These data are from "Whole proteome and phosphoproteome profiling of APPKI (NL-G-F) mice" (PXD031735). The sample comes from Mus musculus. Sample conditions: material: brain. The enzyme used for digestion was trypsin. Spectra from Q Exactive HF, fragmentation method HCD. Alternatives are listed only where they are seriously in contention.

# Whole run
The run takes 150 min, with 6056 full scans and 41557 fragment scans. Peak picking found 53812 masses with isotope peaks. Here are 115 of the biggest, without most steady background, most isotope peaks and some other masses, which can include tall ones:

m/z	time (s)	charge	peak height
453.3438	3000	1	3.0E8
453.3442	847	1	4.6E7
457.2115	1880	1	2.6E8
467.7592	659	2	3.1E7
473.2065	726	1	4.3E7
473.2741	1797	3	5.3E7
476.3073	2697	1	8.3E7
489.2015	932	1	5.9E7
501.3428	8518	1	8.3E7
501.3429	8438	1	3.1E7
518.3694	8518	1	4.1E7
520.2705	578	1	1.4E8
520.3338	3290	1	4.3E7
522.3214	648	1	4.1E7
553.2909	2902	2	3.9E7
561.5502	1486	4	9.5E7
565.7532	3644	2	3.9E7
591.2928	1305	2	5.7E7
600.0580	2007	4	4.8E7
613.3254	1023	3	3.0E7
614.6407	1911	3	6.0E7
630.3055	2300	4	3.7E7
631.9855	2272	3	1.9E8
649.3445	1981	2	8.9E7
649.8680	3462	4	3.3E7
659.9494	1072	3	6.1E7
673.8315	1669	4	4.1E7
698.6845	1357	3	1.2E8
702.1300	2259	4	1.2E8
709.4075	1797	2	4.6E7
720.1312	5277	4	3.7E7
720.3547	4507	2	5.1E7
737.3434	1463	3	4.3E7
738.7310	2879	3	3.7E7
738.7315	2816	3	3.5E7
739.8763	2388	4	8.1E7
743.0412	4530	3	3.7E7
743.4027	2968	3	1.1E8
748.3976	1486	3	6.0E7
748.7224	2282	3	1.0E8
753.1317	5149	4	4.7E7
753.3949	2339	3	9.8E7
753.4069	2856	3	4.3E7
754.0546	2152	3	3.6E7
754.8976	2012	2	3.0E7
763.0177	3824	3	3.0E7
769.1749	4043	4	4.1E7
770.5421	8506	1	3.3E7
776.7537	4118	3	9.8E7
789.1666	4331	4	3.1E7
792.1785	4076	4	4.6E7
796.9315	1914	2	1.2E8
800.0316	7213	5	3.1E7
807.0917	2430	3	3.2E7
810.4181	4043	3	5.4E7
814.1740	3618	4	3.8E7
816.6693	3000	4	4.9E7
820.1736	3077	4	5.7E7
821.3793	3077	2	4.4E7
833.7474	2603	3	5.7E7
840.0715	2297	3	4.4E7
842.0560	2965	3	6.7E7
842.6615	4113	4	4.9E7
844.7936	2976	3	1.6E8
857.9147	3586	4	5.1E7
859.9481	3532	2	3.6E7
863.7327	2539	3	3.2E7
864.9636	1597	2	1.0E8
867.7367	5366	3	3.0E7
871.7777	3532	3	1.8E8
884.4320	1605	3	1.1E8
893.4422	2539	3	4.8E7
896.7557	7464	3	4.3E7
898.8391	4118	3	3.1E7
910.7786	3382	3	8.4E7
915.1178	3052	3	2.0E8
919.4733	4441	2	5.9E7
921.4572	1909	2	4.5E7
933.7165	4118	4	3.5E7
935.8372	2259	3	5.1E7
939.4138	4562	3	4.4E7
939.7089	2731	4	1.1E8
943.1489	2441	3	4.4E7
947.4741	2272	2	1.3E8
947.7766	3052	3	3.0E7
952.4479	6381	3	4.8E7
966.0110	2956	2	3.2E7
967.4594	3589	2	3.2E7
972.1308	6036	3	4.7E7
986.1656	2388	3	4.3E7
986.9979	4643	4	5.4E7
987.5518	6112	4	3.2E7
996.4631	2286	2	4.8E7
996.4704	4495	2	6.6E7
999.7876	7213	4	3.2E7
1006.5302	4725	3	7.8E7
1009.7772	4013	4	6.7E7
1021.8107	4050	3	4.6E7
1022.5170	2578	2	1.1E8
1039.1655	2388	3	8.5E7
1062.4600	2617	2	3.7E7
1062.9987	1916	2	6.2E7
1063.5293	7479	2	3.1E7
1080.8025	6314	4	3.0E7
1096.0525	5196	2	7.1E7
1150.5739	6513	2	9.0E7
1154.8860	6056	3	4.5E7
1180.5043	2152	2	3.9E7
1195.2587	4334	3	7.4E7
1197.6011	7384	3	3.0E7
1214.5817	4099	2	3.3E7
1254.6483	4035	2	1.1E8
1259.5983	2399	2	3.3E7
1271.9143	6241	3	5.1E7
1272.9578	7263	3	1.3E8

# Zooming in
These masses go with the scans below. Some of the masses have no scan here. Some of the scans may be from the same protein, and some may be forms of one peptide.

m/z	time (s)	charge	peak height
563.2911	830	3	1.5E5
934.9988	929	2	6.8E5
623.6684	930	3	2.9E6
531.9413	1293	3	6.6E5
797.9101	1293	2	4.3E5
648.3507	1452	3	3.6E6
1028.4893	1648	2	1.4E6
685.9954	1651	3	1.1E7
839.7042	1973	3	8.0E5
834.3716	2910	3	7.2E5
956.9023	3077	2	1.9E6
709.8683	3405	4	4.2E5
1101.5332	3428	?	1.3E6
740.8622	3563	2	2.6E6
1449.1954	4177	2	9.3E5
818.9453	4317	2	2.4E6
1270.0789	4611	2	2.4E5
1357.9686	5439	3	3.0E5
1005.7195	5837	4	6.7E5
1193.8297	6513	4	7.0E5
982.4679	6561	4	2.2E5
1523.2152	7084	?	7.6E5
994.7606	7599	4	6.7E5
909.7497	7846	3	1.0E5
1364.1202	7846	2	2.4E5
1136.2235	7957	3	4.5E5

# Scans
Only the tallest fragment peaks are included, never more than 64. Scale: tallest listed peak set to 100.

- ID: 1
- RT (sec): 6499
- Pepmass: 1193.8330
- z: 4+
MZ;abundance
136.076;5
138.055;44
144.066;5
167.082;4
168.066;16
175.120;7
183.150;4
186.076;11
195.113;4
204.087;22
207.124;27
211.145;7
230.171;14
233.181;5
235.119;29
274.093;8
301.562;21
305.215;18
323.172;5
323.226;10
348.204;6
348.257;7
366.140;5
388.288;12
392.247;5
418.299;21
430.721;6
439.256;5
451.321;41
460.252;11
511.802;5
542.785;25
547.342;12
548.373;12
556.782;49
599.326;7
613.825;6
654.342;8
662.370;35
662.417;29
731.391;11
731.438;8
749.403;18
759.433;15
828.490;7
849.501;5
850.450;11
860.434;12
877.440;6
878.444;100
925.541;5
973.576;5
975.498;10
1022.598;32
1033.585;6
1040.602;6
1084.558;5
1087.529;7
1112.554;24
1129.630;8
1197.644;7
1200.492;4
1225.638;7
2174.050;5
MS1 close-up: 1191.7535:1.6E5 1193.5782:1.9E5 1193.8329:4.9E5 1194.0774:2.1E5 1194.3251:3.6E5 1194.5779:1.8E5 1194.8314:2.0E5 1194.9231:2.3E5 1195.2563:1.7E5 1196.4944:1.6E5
Rank 1: (tmtpro)-IEDSEPHIPLIDDTDAEDDAPTK(tmtpro)RNSS(ph)PPPS(ph)PNK(tmtpro) selected as M+2 (prob. 65%); alternatively (tmtpro)-IEDSEPHIPLIDDT(ph)DAEDDAPTK(tmtpro)RNSSPPPS(ph)PNK(tmtpro) selected as M+2 (prob. 10%); alternatively (tmtpro)-IEDSEPHIPLIDDTDAEDDAPTK(tmtpro)RNS(ph)SPPPS(ph)PNK(tmtpro) selected as M+2 (prob. 10%); alternatively (tmtpro)-IEDSEPHIPLIDDTDAEDDAPT(ph)K(tmtpro)RNSSPPPS(ph)PNK(tmtpro) selected as M+2 (prob. 5%)
Localization is not certain.
Matched peaks, taking the likeliest candidate: y1 +K(tmtpro) at 451.321; y3 +PN at 662.417; b1 +(tmtpro)-I at 418.299; b2 +E at 547.342; b3 +D at 662.370; b4 +S at 749.403; b5 +E at 878.444; b6 +P at 975.498; b7 +H at 1112.554; b7(2+) at 556.782; b8 +I at 1225.638; y4-H3PO4 at 731.438; y5-H3PO4 at 828.490; y6-H3PO4 at 925.541; y7-H3PO4 at 1022.598; y7-H3PO4(2+) at 511.802; b4-H2O at 731.391; b5-H2O at 860.434; a5 at 850.450; a7 at 1084.558; a8 at 1197.644; int. IP-CO at 183.150; int. PP at 195.113; int. PH-CO at 207.124; int. IP at 211.145; int. PH at 235.119; int. PHI at 348.204; int. PLID at 439.256; whole tag at 305.215

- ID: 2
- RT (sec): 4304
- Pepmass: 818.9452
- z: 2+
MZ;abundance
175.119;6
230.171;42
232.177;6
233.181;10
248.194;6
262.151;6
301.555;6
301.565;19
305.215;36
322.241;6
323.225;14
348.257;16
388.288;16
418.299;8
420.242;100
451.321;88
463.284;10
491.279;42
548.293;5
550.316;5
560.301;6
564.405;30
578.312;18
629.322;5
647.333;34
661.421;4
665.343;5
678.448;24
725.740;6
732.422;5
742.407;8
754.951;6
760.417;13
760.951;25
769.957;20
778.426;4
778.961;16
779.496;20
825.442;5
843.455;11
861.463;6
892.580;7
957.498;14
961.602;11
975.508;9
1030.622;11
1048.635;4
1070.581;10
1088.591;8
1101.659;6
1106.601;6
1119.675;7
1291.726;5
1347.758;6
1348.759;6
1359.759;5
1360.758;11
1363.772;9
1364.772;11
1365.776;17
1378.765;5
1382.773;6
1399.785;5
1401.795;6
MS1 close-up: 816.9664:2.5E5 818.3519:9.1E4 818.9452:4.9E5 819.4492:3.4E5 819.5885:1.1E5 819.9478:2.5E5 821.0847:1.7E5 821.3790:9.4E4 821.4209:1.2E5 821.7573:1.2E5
Rank 1: (tmtpro)-DASS(ph)LTNLK(tmtpro) (prob. 90%); alternatively (tmtpro)-DASSLT(ph)NLK(tmtpro) (prob. 5%)
Localization is not certain.
Matched peaks, taking the likeliest candidate: y1 +K(tmtpro) at 451.321; y2 +L at 564.405; y3 +N at 678.448; y4 +T at 779.496; y5 +L at 892.580; b1 +(tmtpro)-D at 420.242; b2 +A at 491.279; b3 +S at 578.312; y3-NH3 at 661.421; y6-H3PO4 at 961.602; y7-H3PO4 at 1048.635; y8-H3PO4 at 1119.675; b3-H2O at 560.301; b4-H3PO4 at 647.333; b5-H3PO4 at 760.417; b6-H3PO4 at 861.463; b7-H3PO4 at 975.508; b8-H3PO4 at 1088.591; a2 at 463.284; a3 at 550.316; p-H3PO4(2+) at 769.957; whole tag at 305.215

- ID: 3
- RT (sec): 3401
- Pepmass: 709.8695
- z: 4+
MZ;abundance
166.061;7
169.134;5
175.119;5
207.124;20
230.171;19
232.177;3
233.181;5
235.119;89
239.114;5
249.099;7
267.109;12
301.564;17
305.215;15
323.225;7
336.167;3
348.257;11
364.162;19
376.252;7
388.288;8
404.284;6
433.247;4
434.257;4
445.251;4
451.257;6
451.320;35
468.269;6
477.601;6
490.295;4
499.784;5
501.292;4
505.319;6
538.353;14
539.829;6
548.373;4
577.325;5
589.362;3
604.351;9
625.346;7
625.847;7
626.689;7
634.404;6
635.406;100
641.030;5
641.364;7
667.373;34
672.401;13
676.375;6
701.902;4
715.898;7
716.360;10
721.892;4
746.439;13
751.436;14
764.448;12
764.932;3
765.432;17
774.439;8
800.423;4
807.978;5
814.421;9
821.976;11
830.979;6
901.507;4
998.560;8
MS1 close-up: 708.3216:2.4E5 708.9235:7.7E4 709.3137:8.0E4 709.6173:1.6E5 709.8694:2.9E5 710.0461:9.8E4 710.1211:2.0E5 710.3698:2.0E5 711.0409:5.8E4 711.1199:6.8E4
Rank 1: (tmtpro)-ANSK(tmtpro)S(ph)EGS(ph)PVLPHEPSK(tmtpro) (prob. 98%)
Matched peaks: y1 +K(tmtpro) at 451.320; y2 +S at 538.353; y3 +P at 635.406; y4 +E at 764.448; y5 +H at 901.507; y5(2+) at 451.257; y6 +P at 998.560; y6(2+) at 499.784; b1 +(tmtpro)-A at 376.252; b2 +N at 490.295; b3 +S at 577.325; b4(2+) +K(tmtpro) at 505.319; y4-H2O at 746.439; b5-H3PO4(2+) at 539.829; b6-H3PO4(2+) at 604.351; b8-H3PO4(2+) at 716.360; b10-H3PO4(2+) at 814.421; a1 at 348.257; int. PHE at 364.162; whole tag at 305.215

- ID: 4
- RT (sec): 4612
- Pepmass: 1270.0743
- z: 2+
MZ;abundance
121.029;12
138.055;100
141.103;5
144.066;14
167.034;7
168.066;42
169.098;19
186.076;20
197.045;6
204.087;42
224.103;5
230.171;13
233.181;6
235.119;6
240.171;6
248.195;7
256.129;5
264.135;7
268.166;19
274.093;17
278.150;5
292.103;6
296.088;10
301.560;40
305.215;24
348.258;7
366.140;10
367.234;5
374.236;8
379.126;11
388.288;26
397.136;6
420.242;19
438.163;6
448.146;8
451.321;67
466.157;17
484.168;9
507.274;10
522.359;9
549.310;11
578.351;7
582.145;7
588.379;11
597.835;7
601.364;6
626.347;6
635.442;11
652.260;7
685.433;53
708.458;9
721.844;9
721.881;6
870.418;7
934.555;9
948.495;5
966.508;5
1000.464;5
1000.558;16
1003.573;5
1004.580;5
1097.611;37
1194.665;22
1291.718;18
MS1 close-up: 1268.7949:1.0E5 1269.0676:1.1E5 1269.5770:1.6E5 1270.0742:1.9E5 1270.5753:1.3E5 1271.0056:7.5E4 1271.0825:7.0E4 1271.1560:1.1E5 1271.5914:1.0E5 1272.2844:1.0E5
Rank 1: (ac)-S(ph)SDTS(ph)PAVVTTPPPPSMPHK(tmtpro) (prob. 40%); alternatively (ac)-S(ph)S(ph)DTSPAVVTTPPPPSMPHK(tmtpro) (prob. 15%); alternatively (ac)-SS(ph)DTS(ph)PAVVTTPPPPSMPHK(tmtpro) (prob. 10%); alternatively (ac)-S(ph)SDTSPAVVTT(ph)PPPPSMPHK(tmtpro) (prob. 5%)
Localization is not certain.
Matched peaks, taking the likeliest candidate: y1 +K(tmtpro) at 451.321; y2 +H at 588.379; y3 +P at 685.433; y6 +PSM at 1000.558; y7 +P at 1097.611; y8 +P at 1194.665; y9 +P at 1291.718; b5-H3PO4 at 582.145; int. PAV at 268.166; int. PAVV at 367.234; whole tag at 305.215

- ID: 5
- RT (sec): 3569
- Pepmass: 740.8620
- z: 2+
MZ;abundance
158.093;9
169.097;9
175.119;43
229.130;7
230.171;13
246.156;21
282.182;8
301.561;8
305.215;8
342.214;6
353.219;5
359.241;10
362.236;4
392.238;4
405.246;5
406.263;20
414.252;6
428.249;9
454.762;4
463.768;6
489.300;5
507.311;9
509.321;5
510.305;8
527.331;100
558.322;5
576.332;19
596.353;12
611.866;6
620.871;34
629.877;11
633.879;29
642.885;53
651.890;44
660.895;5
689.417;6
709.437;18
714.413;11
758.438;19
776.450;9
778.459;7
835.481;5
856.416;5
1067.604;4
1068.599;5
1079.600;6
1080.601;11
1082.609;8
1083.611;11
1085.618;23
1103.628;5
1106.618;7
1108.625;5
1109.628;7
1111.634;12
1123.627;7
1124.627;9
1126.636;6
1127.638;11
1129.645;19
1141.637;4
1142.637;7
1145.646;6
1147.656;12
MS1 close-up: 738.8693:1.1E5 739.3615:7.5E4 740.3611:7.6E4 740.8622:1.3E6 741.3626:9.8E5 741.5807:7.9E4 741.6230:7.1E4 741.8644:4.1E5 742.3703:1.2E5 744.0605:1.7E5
Rank 1: (tmtpro)-TTS(ph)IS(ph)PALAR (prob. 98%)
Matched peaks: y1 +R at 175.119; y2 +A at 246.156; y3 +L at 359.241; y5 +PA at 527.331; b1 +(tmtpro)-T at 406.263; b2 +T at 507.311; y1-NH3 at 158.093; y2-NH3 at 229.130; y3-NH3 at 342.214; y5-NH3 at 510.305; y6-H3PO4 at 596.353; y7-H3PO4 at 709.437; b2-H2O at 489.300; b3-H3PO4 at 576.332; b4-H3PO4 at 689.417; b5-H3PO4 at 856.416; int. PAL at 282.182; int. PALA at 353.219; whole tag at 305.215

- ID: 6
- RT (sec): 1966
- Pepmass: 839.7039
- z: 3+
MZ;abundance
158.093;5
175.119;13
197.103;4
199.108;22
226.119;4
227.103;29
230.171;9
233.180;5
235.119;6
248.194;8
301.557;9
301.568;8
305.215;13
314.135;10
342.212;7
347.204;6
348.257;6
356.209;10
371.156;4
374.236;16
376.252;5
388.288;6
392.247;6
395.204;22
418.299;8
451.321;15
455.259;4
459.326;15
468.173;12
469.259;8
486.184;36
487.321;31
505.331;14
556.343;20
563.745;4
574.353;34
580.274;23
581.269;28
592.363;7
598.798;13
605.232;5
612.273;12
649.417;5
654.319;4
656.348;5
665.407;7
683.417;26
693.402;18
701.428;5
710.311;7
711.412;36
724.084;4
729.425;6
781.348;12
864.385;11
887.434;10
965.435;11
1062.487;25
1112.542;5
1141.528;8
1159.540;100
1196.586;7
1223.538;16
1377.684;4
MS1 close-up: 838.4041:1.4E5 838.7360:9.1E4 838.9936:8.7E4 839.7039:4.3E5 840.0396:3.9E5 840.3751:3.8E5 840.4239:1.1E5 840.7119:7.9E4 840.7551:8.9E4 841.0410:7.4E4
Rank 1: (tmtpro)-SIS(ph)HPESGDPPTM(ox)AEGEGYR (prob. 80%); alternatively (tmtpro)-SISHPES(ph)GDPPTM(ox)AEGEGYR (prob. 15%)
Localization is not certain.
Matched peaks, taking the likeliest candidate: y1 +R at 175.119; y3 +GY at 395.204; y5 +GE at 581.269; y6 +E at 710.311; y7 +A at 781.348; y10(2+) +PTM(ox) at 563.745; y11 +P at 1223.538; y11(2+) at 612.273; b1 +(tmtpro)-S at 392.247; b2 +I at 505.331; y1-NH3 at 158.093; y8-CH4SO at 864.385; y9-CH4SO at 965.435; y10-CH4SO at 1062.487; y11-CH4SO at 1159.540; y11-CH4SO(2+) at 580.274; b2-H2O at 487.321; b3-H3PO4 at 574.353; b3-H2O at 654.319; b4-H3PO4 at 711.412; b4-H3PO4(2+) at 356.209; b6-H3PO4(2+) at 469.259; b9-H3PO4 at 1196.586; b9-H3PO4(2+) at 598.798; int. PES at 314.135; int. PESG at 371.156; int. PESGD at 486.184; whole tag at 305.215

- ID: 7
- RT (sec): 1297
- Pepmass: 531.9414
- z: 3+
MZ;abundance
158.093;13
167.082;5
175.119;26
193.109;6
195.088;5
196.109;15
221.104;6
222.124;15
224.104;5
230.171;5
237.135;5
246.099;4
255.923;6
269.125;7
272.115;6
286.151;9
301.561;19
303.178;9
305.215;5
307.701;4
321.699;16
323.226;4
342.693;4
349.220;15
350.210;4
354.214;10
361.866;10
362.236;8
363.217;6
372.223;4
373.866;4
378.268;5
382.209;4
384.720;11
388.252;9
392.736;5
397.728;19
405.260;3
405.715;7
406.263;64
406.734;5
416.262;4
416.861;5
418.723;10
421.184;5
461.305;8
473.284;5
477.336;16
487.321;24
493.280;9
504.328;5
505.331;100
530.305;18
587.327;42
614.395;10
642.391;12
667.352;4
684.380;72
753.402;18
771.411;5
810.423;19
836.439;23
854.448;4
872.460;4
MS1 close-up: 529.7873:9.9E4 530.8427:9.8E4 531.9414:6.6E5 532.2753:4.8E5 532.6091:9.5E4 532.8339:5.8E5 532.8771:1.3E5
Rank 1: (tmtpro)-TVHT(ph)SPGGGLGAR (prob. 70%); alternatively (tmtpro)-TVHTS(ph)PGGGLGAR (prob. 25%)
Localization is not certain.
Matched peaks, taking the likeliest candidate: y1 +R at 175.119; y3 +GA at 303.178; y4 +L at 416.262; y5 +G at 473.284; y6 +G at 530.305; y7 +G at 587.327; y8 +P at 684.380; y8(2+) at 342.693; y9 +S at 771.411; b1 +(tmtpro)-T at 406.263; b2 +V at 505.331; b3 +H at 642.391; b3(2+) at 321.699; y1-NH3 at 158.093; y3-NH3 at 286.151; y8-NH3 at 667.352; y9-H2O at 753.402; y10-H3PO4 at 854.448; b2-H2O at 487.321; b4-H3PO4(2+) at 363.217; b5-H3PO4(2+) at 406.734; a1 at 378.268; a2 at 477.336; a3 at 614.395; int. VH at 237.135; int. PGGG at 269.125; int. PGGGL at 382.209; whole tag at 305.215

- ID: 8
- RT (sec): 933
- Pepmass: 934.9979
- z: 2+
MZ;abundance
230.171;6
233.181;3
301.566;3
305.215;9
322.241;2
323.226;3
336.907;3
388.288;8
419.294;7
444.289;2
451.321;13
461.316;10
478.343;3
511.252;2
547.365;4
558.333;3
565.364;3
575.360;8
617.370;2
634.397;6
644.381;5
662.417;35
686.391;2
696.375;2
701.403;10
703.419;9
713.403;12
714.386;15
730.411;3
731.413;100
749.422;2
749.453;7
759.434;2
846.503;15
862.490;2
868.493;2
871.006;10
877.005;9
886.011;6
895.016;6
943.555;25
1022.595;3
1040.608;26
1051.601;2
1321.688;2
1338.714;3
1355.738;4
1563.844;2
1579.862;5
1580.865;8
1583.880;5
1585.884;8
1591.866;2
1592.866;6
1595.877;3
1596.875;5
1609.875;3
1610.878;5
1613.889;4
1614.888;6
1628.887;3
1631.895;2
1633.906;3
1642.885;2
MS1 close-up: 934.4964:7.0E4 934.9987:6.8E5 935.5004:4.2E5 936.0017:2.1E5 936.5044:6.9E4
Rank 1: (tmtpro)-RNSS(ph)PPPSPNK(tmtpro) (prob. 85%); alternatively (tmtpro)-RNS(ph)SPPPSPNK(tmtpro) (prob. 15%)
Localization is not certain.
Matched peaks, taking the likeliest candidate: y1 +K(tmtpro) at 451.321; y2 +N at 565.364; y3 +P at 662.417; y4 +S at 749.453; y5 +P at 846.503; y6 +P at 943.555; y7 +P at 1040.608; b1 +(tmtpro)-R at 461.316; b2 +N at 575.360; y7-H2O at 1022.595; b2-NH3 at 558.333; b3-H2O at 644.381; b4-H3PO4 at 731.413; a2 at 547.365; a3 at 634.397; p-H3PO4(2+) at 886.011; whole tag at 305.215

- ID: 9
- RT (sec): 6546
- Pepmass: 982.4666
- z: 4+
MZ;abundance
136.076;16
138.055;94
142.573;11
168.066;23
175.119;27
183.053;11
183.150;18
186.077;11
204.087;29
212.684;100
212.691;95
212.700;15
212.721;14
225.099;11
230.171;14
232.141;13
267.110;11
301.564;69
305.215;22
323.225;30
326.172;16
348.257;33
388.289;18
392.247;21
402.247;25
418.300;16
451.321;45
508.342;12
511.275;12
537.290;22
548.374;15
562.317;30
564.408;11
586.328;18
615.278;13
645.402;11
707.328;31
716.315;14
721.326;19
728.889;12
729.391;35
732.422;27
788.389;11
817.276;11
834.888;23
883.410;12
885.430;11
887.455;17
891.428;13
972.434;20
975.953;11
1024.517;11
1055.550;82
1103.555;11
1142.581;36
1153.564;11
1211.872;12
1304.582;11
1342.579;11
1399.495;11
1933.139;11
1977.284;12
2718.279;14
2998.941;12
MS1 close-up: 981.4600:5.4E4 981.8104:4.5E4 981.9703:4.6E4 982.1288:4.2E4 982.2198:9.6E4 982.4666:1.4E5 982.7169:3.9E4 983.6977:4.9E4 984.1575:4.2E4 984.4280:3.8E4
Rank 1: (tmtpro)-SGHSDS(ph)N(deam)GFAGHINLPDLVQQSHSPAGTPTEGLGR selected as M+1 (prob. 90%)
Matched peaks: y1 +R at 175.119; y2 +G at 232.141; y4 +GL at 402.247; y7 +PTE at 729.391; y9 +GT at 887.455; y11 +PA at 1055.550; y12 +S at 1142.581; b1 +(tmtpro)-S at 392.247; b3 +GH at 586.328; b5 +SD at 788.389; b7-H3PO4 at 972.434; b11-H3PO4 at 1304.582; b12-H3PO4(2+) at 721.326; b14-H3PO4(2+) at 834.888; b15-H3PO4(2+) at 891.428; b19-H3PO4(2+) at 1103.555; int. LPD at 326.172; whole tag at 305.215

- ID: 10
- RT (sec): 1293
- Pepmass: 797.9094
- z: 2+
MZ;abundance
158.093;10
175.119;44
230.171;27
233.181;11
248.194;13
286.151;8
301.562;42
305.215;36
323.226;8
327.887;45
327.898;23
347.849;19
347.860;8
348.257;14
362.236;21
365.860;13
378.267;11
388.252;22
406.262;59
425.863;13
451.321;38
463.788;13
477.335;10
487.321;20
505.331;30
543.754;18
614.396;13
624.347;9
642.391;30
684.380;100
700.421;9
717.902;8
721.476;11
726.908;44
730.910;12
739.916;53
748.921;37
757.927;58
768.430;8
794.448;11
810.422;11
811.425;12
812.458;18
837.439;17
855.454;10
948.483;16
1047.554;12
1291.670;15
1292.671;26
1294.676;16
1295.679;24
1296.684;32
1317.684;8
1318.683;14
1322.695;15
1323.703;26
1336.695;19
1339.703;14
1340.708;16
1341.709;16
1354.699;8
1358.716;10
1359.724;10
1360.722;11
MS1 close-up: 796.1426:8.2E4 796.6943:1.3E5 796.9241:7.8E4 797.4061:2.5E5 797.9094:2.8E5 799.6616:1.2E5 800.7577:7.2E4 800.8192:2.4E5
Rank 1: (tmtpro)-TVHTS(ph)PGGGLGAR selected as M+1 (prob. 70%); alternatively (tmtpro)-TVHT(ph)SPGGGLGAR selected as M+1 (prob. 10%)
Localization is not certain.
Matched peaks, taking the likeliest candidate: y1 +R at 175.119; y8 at 684.380; b1 +(tmtpro)-T at 406.262; b2 +V at 505.331; b3 +H at 642.391; y1-NH3 at 158.093; y3-NH3 at 286.151; b2-H2O at 487.321; b5-H3PO4 at 812.458; a1 at 378.267; a2 at 477.335; a3 at 614.396; whole tag at 305.215

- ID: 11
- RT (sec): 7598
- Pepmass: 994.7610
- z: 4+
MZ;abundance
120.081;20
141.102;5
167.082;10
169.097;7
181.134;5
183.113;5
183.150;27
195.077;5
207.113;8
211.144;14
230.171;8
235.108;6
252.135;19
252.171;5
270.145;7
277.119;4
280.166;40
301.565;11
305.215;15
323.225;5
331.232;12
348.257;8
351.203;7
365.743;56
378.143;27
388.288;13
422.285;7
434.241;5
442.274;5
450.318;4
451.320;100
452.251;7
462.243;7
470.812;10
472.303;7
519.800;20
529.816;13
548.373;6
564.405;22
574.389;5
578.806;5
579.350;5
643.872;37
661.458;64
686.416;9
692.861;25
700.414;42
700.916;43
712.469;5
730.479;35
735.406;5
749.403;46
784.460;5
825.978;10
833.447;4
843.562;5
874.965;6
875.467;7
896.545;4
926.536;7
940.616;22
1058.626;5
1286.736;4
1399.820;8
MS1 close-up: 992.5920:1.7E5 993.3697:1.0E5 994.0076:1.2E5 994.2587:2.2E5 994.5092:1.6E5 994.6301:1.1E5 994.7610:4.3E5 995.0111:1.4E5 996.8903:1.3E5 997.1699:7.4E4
Rank 1: (tmtpro)-HK(tmtpro)S(ph)DVEIPATVTAFSFEDDSAPLS(ph)PLK(tmtpro) selected as M+2 (prob. 99%)
Matched peaks: y1 +K(tmtpro) at 451.320; y2 +L at 564.405; y3 +P at 661.458; y3(2+) at 331.232; y6(2+) +PLS(ph) at 519.800; b1 +(tmtpro)-H at 442.274; b4(2+) +K(tmtpro)S(ph)D at 578.806; b6(2+) +VE at 692.861; b6(3+) at 462.243; b7(2+) +I at 749.403; b9(2+) +PA at 833.447; y4-H3PO4 at 730.479; y4-H3PO4(2+) at 365.743; y5-H3PO4 at 843.562; y5-H3PO4(2+) at 422.285; y6-H3PO4 at 940.616; y6-H3PO4(2+) at 470.812; b3-H3PO4(2+) at 472.303; b4-H3PO4 at 1058.626; b4-H3PO4(2+) at 529.816; b5-H3PO4(2+) at 579.350; b6-H3PO4 at 1286.736; b6-H3PO4(2+) at 643.872; b7-H3PO4 at 1399.820; b7-H3PO4(2+) at 700.414; b9-H3PO4(2+) at 784.460; b10-H2O(2+) at 874.965; int. PA-CO at 141.102; int. PA at 169.097; int. IP-CO at 183.150; int. FS-CO at 207.113; int. IP at 211.144; int. FS at 235.108; int. PAT-H2O at 252.135; int. PAT at 270.145; int. FE at 277.119; int. PLS(ph) at 378.143; imm. F at 120.081; whole tag at 305.215; b7-H3PO4(2+)+i at 700.916; b10-H2O(2+)+i at 875.467

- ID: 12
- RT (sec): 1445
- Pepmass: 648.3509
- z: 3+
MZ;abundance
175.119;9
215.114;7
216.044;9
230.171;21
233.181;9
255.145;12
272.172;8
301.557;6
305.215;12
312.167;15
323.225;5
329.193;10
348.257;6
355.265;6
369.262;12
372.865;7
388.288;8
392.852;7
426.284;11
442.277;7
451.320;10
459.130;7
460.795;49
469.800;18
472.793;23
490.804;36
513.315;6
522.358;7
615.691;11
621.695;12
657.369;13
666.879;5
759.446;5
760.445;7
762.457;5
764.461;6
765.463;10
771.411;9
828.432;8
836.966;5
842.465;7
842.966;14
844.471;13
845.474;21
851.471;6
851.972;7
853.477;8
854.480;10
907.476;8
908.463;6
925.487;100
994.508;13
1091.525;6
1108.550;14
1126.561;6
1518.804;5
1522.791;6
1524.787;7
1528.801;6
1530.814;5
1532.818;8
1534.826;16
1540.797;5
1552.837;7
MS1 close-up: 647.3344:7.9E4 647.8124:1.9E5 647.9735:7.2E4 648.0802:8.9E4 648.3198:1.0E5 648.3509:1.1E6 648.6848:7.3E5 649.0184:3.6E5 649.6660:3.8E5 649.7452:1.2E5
Rank 1: (tmtpro)-K(tmtpro)NS(ph)PGNGSALGPR (prob. 99%)
Matched peaks: y1 +R at 175.119; y2 +P at 272.172; y3 +G at 329.193; y4 +L at 442.277; y5 +A at 513.315; y7 +GS at 657.369; y8 +N at 771.411; y9 +G at 828.432; y10 +P at 925.487; b1(2+) +(tmtpro)-K(tmtpro) at 369.262; b2(2+) +N at 426.284; y2-NH3 at 255.145; y3-NH3 at 312.167; y10-H2O at 907.476; y10-NH3 at 908.463; y11-H3PO4 at 994.508; y12-H3PO4 at 1108.550; b3-H3PO4(2+) at 460.795; b8-H3PO4(2+) at 666.879; p-H3PO4(3+) at 615.691; whole tag at 305.215

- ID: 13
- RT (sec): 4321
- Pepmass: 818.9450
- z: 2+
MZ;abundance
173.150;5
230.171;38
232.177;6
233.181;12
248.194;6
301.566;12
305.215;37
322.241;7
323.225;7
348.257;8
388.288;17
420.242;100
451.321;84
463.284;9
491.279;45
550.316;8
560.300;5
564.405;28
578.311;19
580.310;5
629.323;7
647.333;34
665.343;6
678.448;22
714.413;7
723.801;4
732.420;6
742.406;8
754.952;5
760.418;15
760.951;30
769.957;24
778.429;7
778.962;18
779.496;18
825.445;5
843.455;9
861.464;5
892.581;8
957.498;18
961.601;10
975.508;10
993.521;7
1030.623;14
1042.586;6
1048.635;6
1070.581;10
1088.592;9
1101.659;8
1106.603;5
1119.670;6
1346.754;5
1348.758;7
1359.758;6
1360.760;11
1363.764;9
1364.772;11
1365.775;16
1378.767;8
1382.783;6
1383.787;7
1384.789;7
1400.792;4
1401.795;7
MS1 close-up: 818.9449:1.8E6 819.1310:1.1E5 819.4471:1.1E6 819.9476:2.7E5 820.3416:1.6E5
Same precursor as scan 2 and at about the same time. Recurring here: scan 2's b1, b2, b3, y1, y2, y3, y4 and y5.
Rank 1: (tmtpro)-DASS(ph)LTNLK(tmtpro) (prob. 85%); alternatively (tmtpro)-DASSLT(ph)NLK(tmtpro) (prob. 10%)
Localization is not certain.
Matched peaks, taking the likeliest candidate: y1 +K(tmtpro) at 451.321; y2 +L at 564.405; y3 +N at 678.448; y4 +T at 779.496; y5 +L at 892.581; b1 +(tmtpro)-D at 420.242; b2 +A at 491.279; b3 +S at 578.311; y6-H3PO4 at 961.601; y7-H3PO4 at 1048.635; y8-H3PO4 at 1119.670; b3-H2O at 560.300; b4-H3PO4 at 647.333; b5-H3PO4 at 760.418; b6-H3PO4 at 861.464; b7-H3PO4 at 975.508; b8-H3PO4 at 1088.592; a2 at 463.284; a3 at 550.316; p-H3PO4(2+) at 769.957; whole tag at 305.215

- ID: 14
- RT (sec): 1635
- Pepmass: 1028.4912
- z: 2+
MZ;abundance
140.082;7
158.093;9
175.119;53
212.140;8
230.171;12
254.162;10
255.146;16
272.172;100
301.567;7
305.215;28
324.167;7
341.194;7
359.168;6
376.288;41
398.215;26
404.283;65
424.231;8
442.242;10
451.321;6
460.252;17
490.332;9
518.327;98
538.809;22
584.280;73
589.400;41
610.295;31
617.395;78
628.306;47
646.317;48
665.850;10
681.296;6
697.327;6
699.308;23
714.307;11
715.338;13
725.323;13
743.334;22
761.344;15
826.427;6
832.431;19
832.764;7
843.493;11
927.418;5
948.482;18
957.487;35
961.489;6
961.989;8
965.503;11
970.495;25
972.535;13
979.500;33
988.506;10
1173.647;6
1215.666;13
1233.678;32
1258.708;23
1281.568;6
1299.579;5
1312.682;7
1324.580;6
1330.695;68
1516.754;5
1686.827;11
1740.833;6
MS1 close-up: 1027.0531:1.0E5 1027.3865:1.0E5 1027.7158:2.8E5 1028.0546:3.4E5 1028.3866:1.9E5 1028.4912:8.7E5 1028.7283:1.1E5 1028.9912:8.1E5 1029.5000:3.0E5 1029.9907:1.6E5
Rank 1: (tmtpro)-VNVPEESRN(deam)GET(ph)SPR (prob. 90%)
Matched peaks: y1 +R at 175.119; y2 +P at 272.172; b1 +(tmtpro)-V at 404.283; b2 +N at 518.327; b3 +V at 617.395; b5 +PE at 843.493; b6 +E at 972.535; b8 +SR at 1215.666; b9 +N(deam) at 1330.695; b9(2+) at 665.850; b11 +GE at 1516.754; y1-NH3 at 158.093; y2-H2O at 254.162; y2-NH3 at 255.146; y3-H2O at 341.194; y4-H3PO4 at 442.242; y6-H3PO4 at 628.306; y7-H3PO4 at 743.334; b9-H2O at 1312.682; b13-H3PO4 at 1686.827; a1 at 376.288; a2 at 490.332; a3 at 589.400; p-H3PO4(2+) at 979.500; int. SRN(deam) at 359.168; int. PEESRN(deam) at 714.307; whole tag at 305.215

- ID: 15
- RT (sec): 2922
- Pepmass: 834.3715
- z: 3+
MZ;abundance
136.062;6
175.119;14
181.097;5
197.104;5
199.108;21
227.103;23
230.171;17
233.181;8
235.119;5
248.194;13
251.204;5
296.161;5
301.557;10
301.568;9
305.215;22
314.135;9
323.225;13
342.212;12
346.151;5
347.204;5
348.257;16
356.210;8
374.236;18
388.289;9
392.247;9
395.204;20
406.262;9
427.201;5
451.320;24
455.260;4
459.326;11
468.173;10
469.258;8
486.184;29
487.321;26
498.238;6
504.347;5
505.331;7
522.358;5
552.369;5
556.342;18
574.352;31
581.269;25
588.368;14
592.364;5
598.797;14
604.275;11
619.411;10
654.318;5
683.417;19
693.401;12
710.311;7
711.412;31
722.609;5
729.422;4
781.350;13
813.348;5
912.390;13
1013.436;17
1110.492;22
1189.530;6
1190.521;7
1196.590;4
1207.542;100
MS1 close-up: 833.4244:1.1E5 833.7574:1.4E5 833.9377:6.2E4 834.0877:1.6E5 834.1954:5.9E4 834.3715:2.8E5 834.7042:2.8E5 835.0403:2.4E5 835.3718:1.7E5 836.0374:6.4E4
Rank 1: (tmtpro)-SIS(ph)HPESGDPPTMAEGEGYR (prob. 70%); alternatively (tmtpro)-SISHPES(ph)GDPPTMAEGEGYR (prob. 20%); alternatively (tmtpro)-S(ph)ISHPESGDPPTMAEGEGYR (prob. 10%)
Localization is not certain.
Matched peaks, taking the likeliest candidate: y1 +R at 175.119; y3 +GY at 395.204; y5 +GE at 581.269; y6 +E at 710.311; y7 +A at 781.350; y8 +M at 912.390; y9 +T at 1013.436; y10 +P at 1110.492; y11 +P at 1207.542; y11(2+) at 604.275; b1 +(tmtpro)-S at 392.247; b2 +I at 505.331; y11-H2O at 1189.530; y11-NH3 at 1190.521; b2-H2O at 487.321; b3-H3PO4 at 574.352; b3-H2O at 654.318; b4-H3PO4 at 711.412; b4-H3PO4(2+) at 356.210; b6-H3PO4(2+) at 469.258; b9-H3PO4 at 1196.590; b9-H3PO4(2+) at 598.797; int. PT-H2O at 181.097; int. PT at 199.108; int. PE at 227.103; int. HP at 235.119; int. PPT at 296.161; int. PES at 314.135; int. PPTM at 427.201; int. PESGD at 486.184; int. PPTMA at 498.238; whole tag at 305.215

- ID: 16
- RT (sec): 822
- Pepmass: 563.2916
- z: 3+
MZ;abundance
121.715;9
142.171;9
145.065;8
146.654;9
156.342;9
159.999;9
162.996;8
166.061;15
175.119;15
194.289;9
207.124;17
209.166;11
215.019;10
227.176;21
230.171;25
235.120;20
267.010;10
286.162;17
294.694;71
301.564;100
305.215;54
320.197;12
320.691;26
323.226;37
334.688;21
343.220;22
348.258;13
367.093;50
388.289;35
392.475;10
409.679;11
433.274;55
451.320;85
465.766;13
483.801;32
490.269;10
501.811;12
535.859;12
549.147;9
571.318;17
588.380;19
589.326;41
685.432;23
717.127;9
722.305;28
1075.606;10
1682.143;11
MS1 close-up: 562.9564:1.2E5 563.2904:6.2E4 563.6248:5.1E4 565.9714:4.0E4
Rank 1: (tmtpro)-QSS(ph)PAM(ox)PHK(tmtpro) selected as M+1 (prob. 45%); alternatively (tmtpro)-QS(ph)SPAM(ox)PHK(tmtpro) selected as M+1 (prob. 15%)
Localization is not certain.
Matched peaks, taking the likeliest candidate: y1 +K(tmtpro) at 451.320; y2 +H at 588.380; y2(2+) at 294.694; y3 +P at 685.432; y3(2+) at 343.220; b1 +(tmtpro)-Q at 433.274; b3-H3PO4 at 589.326; whole tag at 305.215

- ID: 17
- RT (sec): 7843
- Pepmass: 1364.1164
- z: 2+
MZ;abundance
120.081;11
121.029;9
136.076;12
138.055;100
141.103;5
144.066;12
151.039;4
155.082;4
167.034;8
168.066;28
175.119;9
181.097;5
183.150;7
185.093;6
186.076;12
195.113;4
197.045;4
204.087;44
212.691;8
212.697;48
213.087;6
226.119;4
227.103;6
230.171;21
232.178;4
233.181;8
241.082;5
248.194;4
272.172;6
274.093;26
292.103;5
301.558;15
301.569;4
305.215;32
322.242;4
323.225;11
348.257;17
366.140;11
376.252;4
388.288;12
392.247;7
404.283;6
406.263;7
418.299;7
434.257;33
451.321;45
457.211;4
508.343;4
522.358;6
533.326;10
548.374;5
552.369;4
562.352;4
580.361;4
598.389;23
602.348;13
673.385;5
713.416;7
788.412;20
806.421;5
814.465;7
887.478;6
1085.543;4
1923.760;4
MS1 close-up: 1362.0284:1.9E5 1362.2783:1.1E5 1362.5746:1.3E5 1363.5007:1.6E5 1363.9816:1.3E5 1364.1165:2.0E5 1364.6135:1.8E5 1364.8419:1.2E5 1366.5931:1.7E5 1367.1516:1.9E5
Rank 1: (tmtpro)-EVS(ph)ADVSEEENFLT(ph)DFK(tmtpro) (prob. 70%); alternatively (tmtpro)-EVSADVS(ph)EEENFLT(ph)DFK(tmtpro) (prob. 25%)
Localization is not certain.
Matched peaks, taking the likeliest candidate: y1 +K(tmtpro) at 451.321; y2 +F at 598.389; y3 +D at 713.416; b1 +(tmtpro)-E at 434.257; b2 +V at 533.326; b3-H3PO4 at 602.348; b4-H3PO4 at 673.385; b5-H3PO4 at 788.412; b6-H3PO4 at 887.478; a1 at 406.263; imm. F at 120.081; whole tag at 305.215

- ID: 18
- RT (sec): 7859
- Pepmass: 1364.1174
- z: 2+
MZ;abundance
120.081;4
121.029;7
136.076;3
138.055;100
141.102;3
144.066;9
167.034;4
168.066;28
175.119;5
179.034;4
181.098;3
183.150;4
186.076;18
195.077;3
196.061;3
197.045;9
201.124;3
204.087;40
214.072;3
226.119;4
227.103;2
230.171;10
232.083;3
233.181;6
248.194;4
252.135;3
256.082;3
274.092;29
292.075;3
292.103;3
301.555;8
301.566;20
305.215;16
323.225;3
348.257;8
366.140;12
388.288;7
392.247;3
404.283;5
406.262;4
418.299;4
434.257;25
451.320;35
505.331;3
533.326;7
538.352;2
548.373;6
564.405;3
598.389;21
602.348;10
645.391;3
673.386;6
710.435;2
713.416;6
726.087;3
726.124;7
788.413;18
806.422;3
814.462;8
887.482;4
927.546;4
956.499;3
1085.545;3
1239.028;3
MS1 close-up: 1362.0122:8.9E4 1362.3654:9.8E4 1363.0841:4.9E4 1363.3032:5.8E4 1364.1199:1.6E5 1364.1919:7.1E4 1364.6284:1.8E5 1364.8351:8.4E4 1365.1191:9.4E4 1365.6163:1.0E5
Rank 1: (tmtpro)-EVS(ph)ADVS(ph)EEENFLTDFK(tmtpro) (prob. 99%)
Matched peaks: y1 +K(tmtpro) at 451.320; y2 +F at 598.389; y3 +D at 713.416; y4 +T at 814.462; y5 +L at 927.546; b1 +(tmtpro)-E at 434.257; b2 +V at 533.326; b3-H3PO4 at 602.348; b4-H3PO4 at 673.386; b5-H3PO4 at 788.413; b6-H3PO4 at 887.482; a1 at 406.262; a2 at 505.331; imm. F at 120.081; whole tag at 305.215

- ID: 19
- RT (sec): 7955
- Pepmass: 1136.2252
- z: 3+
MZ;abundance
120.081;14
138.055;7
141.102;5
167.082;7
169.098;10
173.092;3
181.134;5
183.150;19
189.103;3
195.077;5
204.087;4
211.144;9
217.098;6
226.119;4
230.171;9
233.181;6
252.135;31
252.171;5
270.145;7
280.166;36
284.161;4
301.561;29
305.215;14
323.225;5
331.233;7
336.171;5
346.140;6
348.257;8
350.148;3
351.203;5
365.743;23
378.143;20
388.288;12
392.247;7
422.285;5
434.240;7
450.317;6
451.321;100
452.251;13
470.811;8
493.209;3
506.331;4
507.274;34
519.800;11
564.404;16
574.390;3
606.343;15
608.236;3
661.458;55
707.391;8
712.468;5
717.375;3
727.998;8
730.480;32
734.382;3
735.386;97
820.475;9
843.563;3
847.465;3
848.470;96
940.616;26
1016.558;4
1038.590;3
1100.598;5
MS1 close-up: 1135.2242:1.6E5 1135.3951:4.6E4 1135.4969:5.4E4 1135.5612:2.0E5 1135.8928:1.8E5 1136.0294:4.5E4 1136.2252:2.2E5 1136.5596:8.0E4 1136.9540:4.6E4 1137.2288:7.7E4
Rank 1: (tmtpro)-SDVEIPATVTAFSFEDDS(ph)APLS(ph)PLK(tmtpro) selected as M+2 (prob. 35%); alternatively (tmtpro)-SDVEIPAT(ph)VTAFSFEDDSAPLS(ph)PLK(tmtpro) selected as M+2 (prob. 25%); alternatively (tmtpro)-SDVEIPATVT(ph)AFSFEDDSAPLS(ph)PLK(tmtpro) selected as M+2 (prob. 20%); alternatively (tmtpro)-SDVEIPATVTAFS(ph)FEDDSAPLS(ph)PLK(tmtpro) selected as M+2 (prob. 20%)
Localization is not certain.
Matched peaks, taking the likeliest candidate: y1 +K(tmtpro) at 451.321; y2 +L at 564.404; y3 +P at 661.458; y3(2+) at 331.233; y6 +PLS(ph) at 1038.590; y6(2+) at 519.800; b1 +(tmtpro)-S at 392.247; b2 +D at 507.274; b3 +V at 606.343; b4 +E at 735.386; b5 +I at 848.470; b7 +PA at 1016.558; y4-H3PO4 at 730.480; y4-H3PO4(2+) at 365.743; y5-H3PO4 at 843.563; y5-H3PO4(2+) at 422.285; y6-H3PO4 at 940.616; y6-H3PO4(2+) at 470.811; y7-H3PO4(2+) at 506.331; b4-H2O at 717.375; a4 at 707.391; a5 at 820.475; int. PA-CO at 141.102; int. PA at 169.098; int. AT at 173.092; int. IP-CO at 183.150; int. IP at 211.144; int. PAT-H2O at 252.135; int. PAT at 270.145; int. PLS(ph) at 378.143; imm. F at 120.081; whole tag at 305.215

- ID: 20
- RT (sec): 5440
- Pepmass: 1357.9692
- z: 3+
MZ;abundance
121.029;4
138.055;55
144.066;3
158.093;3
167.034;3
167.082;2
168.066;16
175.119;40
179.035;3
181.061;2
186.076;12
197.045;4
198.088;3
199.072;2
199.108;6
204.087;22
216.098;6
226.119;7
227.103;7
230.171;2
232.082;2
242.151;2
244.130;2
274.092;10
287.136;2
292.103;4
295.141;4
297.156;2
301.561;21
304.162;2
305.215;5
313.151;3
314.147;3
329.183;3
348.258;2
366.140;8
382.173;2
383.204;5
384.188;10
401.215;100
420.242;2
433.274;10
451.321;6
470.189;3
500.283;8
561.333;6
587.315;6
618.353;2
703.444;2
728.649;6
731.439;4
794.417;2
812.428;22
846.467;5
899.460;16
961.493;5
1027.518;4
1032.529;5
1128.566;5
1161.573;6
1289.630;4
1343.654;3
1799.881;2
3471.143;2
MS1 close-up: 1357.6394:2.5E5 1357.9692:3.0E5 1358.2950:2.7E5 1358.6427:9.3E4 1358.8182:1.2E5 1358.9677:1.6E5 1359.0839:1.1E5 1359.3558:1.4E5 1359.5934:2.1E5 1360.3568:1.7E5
Rank 1: (tmtpro)-QQGLDDAEQGS(ph)LSDDAASVSQIQSQTQSPQSVPER selected as M+1 (prob. 40%); alternatively (tmtpro)-QQGLDDAEQGSLSDDAAS(ph)VSQIQSQTQSPQSVPER selected as M+1 (prob. 30%); alternatively (tmtpro)-QQGLDDAEQGSLS(ph)DDAASVSQIQSQTQSPQSVPER selected as M+1 (prob. 25%)
Localization is not certain.
Matched peaks, taking the likeliest candidate: y1 +R at 175.119; y2 +E at 304.162; y3 +P at 401.215; y4 +V at 500.283; y5 +S at 587.315; y7 +PQ at 812.428; y8 +S at 899.460; y9 +Q at 1027.518; y10 +T at 1128.566; y12 +SQ at 1343.654; y16 at 1799.881; b1 +(tmtpro)-Q at 433.274; b2 +Q at 561.333; b3 +G at 618.353; b4 +L at 731.439; b5 +D at 846.467; b6 +D at 961.493; b7 +A at 1032.529; b8 +E at 1161.573; b9 +Q at 1289.630; y1-NH3 at 158.093; y2-NH3 at 287.136; y3-H2O at 383.204; y3-NH3 at 384.188; y7-H2O at 794.417; a4 at 703.444; int. SQ-H2O at 198.088; int. PE-CO at 199.108; int. SQ at 216.098; int. PQ at 226.119; int. PE at 227.103; int. QI at 242.151; int. QSP-H2O at 295.141; int. QSP at 313.151; int. SQI at 329.183; whole tag at 305.215

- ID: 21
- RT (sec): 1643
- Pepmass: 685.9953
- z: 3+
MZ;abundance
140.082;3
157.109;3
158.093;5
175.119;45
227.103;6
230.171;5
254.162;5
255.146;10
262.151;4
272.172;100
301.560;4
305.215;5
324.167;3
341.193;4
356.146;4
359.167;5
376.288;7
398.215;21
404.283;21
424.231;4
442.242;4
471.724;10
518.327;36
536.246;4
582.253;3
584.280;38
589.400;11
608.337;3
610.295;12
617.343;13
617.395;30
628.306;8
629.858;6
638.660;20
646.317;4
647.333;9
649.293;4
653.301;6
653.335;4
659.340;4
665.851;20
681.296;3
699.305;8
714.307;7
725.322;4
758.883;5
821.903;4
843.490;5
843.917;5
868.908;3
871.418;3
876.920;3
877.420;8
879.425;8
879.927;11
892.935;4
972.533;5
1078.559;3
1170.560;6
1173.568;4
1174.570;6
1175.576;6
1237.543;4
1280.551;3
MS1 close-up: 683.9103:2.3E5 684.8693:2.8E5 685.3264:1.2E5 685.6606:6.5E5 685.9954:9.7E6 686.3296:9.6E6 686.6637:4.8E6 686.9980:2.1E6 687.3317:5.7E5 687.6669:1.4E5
Rank 1: (tmtpro)-VNVPEESRNGETS(ph)PR selected as M+1 (prob. 40%); alternatively (tmtpro)-VNVPEES(ph)RN(deam)GETSPR (prob. 35%)
Matched peaks, taking the likeliest candidate: y1 +R at 175.119; y2 +P at 272.172; b1 +(tmtpro)-V at 404.283; b2 +N at 518.327; b3 +V at 617.395; b5 +PE at 843.490; b6 +E at 972.533; b8(2+) +SR at 608.337; y1-H2O at 157.109; y1-NH3 at 158.093; y2-H2O at 254.162; y2-NH3 at 255.146; y3-H3PO4 at 341.193; y4-H3PO4 at 442.242; y6-H3PO4 at 628.306; a1 at 376.288; a3 at 589.400; int. PE at 227.103; int. PEE at 356.146; whole tag at 305.215

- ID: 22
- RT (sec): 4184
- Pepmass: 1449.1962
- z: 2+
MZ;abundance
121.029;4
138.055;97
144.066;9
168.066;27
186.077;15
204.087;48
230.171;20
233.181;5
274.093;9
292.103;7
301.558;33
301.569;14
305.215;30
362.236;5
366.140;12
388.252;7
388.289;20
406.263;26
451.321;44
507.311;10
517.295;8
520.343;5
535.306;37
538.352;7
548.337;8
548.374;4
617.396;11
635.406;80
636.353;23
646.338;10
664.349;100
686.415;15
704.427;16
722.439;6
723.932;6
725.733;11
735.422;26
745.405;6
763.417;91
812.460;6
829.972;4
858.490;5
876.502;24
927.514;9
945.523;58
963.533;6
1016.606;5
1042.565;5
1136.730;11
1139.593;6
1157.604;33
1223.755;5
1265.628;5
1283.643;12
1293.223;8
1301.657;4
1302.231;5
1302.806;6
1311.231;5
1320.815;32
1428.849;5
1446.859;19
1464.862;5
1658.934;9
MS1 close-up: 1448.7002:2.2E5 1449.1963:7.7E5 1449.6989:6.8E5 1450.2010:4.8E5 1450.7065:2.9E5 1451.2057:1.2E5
Rank 1: (tmtpro)-TEEVLS(ph)PDGS(ph)PSK(tmtpro)S(ph)PSK(tmtpro) (prob. 80%); alternatively (tmtpro)-TEEVLS(ph)PDGS(ph)PS(ph)K(tmtpro)SPSK(tmtpro) (prob. 5%)
Localization is not certain.
Matched peaks, taking the likeliest candidate: y1 +K(tmtpro) at 451.321; y2 +S at 538.352; y3 +P at 635.406; b1 +(tmtpro)-T at 406.263; b2 +E at 535.306; b3 +E at 664.349; b4 +V at 763.417; b5 +L at 876.502; y2-H2O at 520.343; y3-H2O at 617.396; y4-H3PO4 at 704.427; y5-H3PO4 at 1136.730; y6-H3PO4 at 1223.755; y7-H3PO4 at 1320.815; b2-H2O at 517.295; b3-H2O at 646.338; b4-H2O at 745.405; b5-H2O at 858.490; b6-H3PO4 at 945.523; b8-H3PO4 at 1157.604; a2 at 507.311; a3 at 636.353; a4 at 735.422; whole tag at 305.215

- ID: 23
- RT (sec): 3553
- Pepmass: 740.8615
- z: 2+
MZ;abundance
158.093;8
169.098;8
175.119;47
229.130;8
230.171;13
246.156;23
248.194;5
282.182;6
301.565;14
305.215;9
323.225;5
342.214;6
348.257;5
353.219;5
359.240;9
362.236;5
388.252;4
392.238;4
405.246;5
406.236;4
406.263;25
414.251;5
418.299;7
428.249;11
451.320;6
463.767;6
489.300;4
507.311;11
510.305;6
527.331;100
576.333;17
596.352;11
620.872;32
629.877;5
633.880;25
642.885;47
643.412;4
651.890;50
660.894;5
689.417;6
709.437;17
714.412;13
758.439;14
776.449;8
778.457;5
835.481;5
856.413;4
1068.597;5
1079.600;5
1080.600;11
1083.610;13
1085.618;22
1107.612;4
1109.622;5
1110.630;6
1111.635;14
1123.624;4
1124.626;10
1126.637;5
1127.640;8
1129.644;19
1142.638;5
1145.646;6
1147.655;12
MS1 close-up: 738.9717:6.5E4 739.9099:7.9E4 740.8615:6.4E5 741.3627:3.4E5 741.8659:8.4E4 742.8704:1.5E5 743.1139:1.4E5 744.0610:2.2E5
The same precursor as scan 5 and at about the same time. The peaks in common include scan 5's b1, b2, y1, y2, y3 and y5.
Rank 1: (tmtpro)-TTS(ph)IS(ph)PALAR (prob. 98%)
Matched peaks: y1 +R at 175.119; y2 +A at 246.156; y3 +L at 359.240; y5 +PA at 527.331; b1 +(tmtpro)-T at 406.263; b2 +T at 507.311; y1-NH3 at 158.093; y2-NH3 at 229.130; y3-NH3 at 342.214; y5-NH3 at 510.305; y6-H3PO4 at 596.352; y7-H3PO4 at 709.437; b2-H2O at 489.300; b3-H3PO4 at 576.333; b4-H3PO4 at 689.417; b5-H3PO4 at 856.413; int. PAL at 282.182; int. PALA at 353.219; whole tag at 305.215

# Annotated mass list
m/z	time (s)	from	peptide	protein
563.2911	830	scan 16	(tmtpro)-QSS(ph)PAM(ox)PHK(tmtpro) selected as M+1 (only a guess)	Tnik, if the peptide is right
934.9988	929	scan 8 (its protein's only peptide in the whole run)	(tmtpro)-RNSS(ph)PPPSPNK(tmtpro) (site uncertain)	Atp2b1 (rests on one peptide)
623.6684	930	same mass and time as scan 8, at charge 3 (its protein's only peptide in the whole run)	(tmtpro)-RNSS(ph)PPPSPNK(tmtpro) (site uncertain)	Atp2b1 (rests on one peptide)
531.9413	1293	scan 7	(tmtpro)-TVHT(ph)SPGGGLGAR (site uncertain)	Plppr4
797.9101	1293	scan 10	(tmtpro)-TVHTS(ph)PGGGLGAR selected as M+1 (uncertain)	Plppr4, if the peptide is right
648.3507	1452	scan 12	(tmtpro)-K(tmtpro)NS(ph)PGNGSALGPR	Tnik
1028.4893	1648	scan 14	(tmtpro)-VNVPEESRN(deam)GET(ph)SPR	Add3
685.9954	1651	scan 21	(tmtpro)-VNVPEESRNGETS(ph)PR selected as M+1 (only a guess)	Add3, if the peptide is right
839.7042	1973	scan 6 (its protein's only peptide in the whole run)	(tmtpro)-SIS(ph)HPESGDPPTM(ox)AEGEGYR (site uncertain)	Acot11 (rests on one peptide)
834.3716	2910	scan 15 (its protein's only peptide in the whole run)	(tmtpro)-SIS(ph)HPESGDPPTMAEGEGYR (site uncertain)	Acot11 (rests on one peptide)
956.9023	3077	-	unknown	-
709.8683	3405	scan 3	(tmtpro)-ANSK(tmtpro)S(ph)EGS(ph)PVLPHEPSK(tmtpro)	Tnik
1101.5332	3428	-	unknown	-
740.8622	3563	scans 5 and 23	(tmtpro)-TTS(ph)IS(ph)PALAR	Tnik
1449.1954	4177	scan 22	(tmtpro)-TEEVLS(ph)PDGS(ph)PSK(tmtpro)S(ph)PSK(tmtpro) (site uncertain)	Add3
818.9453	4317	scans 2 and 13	(tmtpro)-DASS(ph)LTNLK(tmtpro) (site uncertain)	Plppr4
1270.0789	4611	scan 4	(ac)-S(ph)SDTS(ph)PAVVTTPPPPSMPHK(tmtpro) (only a guess)	Add3, if the peptide is right
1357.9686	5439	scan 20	(tmtpro)-QQGLDDAEQGS(ph)LSDDAASVSQIQSQTQSPQSVPER selected as M+1 (site uncertain)	Add3
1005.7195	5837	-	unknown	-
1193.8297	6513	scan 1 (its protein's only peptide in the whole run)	(tmtpro)-IEDSEPHIPLIDDTDAEDDAPTK(tmtpro)RNSS(ph)PPPS(ph)PNK(tmtpro) selected as M+2 (site uncertain)	Atp2b1 (rests on one peptide)
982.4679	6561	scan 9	(tmtpro)-SGHSDS(ph)N(deam)GFAGHINLPDLVQQSHSPAGTPTEGLGR selected as M+1	Tnik
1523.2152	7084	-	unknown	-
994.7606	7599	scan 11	(tmtpro)-HK(tmtpro)S(ph)DVEIPATVTAFSFEDDSAPLS(ph)PLK(tmtpro) selected as M+2	Add3
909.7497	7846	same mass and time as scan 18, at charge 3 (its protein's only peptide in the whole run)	(tmtpro)-EVS(ph)ADVS(ph)EEENFLTDFK(tmtpro)	Ptprz1 (rests on one peptide)
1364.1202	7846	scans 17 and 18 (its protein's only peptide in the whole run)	(tmtpro)-EVS(ph)ADVS(ph)EEENFLTDFK(tmtpro)	Ptprz1 (rests on one peptide)
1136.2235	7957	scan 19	(tmtpro)-SDVEIPATVTAFSFEDDS(ph)APLS(ph)PLK(tmtpro) selected as M+2 (site uncertain)	Add3

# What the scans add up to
- Scans 1 and 8: 2 peptides of Plasma membrane calcium-transporting ATPase 1 (Atp2b1, G5E829). These scans cover residues 1152-1185 of its 1220 residues.
- Scans 2, 7 and 13: 2 peptides of Phospholipid phosphatase-related protein type 4 (Plppr4, Q7TME0). These scans cover residues 33-45 and 383-391 of its 766 residues. Scan 10 may belong here too.
- Scans 3, 5, 9, 12 and 23: 4 peptides of Traf2 and NCK-interacting protein kinase (Tnik, P83510). These scans cover residues 647-669, 733-749 and 878-912 of its 1323 residues. Scan 16 may belong here too.
- Scans 11, 14, 19, 20 and 22: 5 peptides of Gamma-adducin (Add3, Q9QYB5). These scans cover residues 400-426, 449-463, 573-607 and 668-684 of its 706 residues. Scans 4 and 21 may belong here too.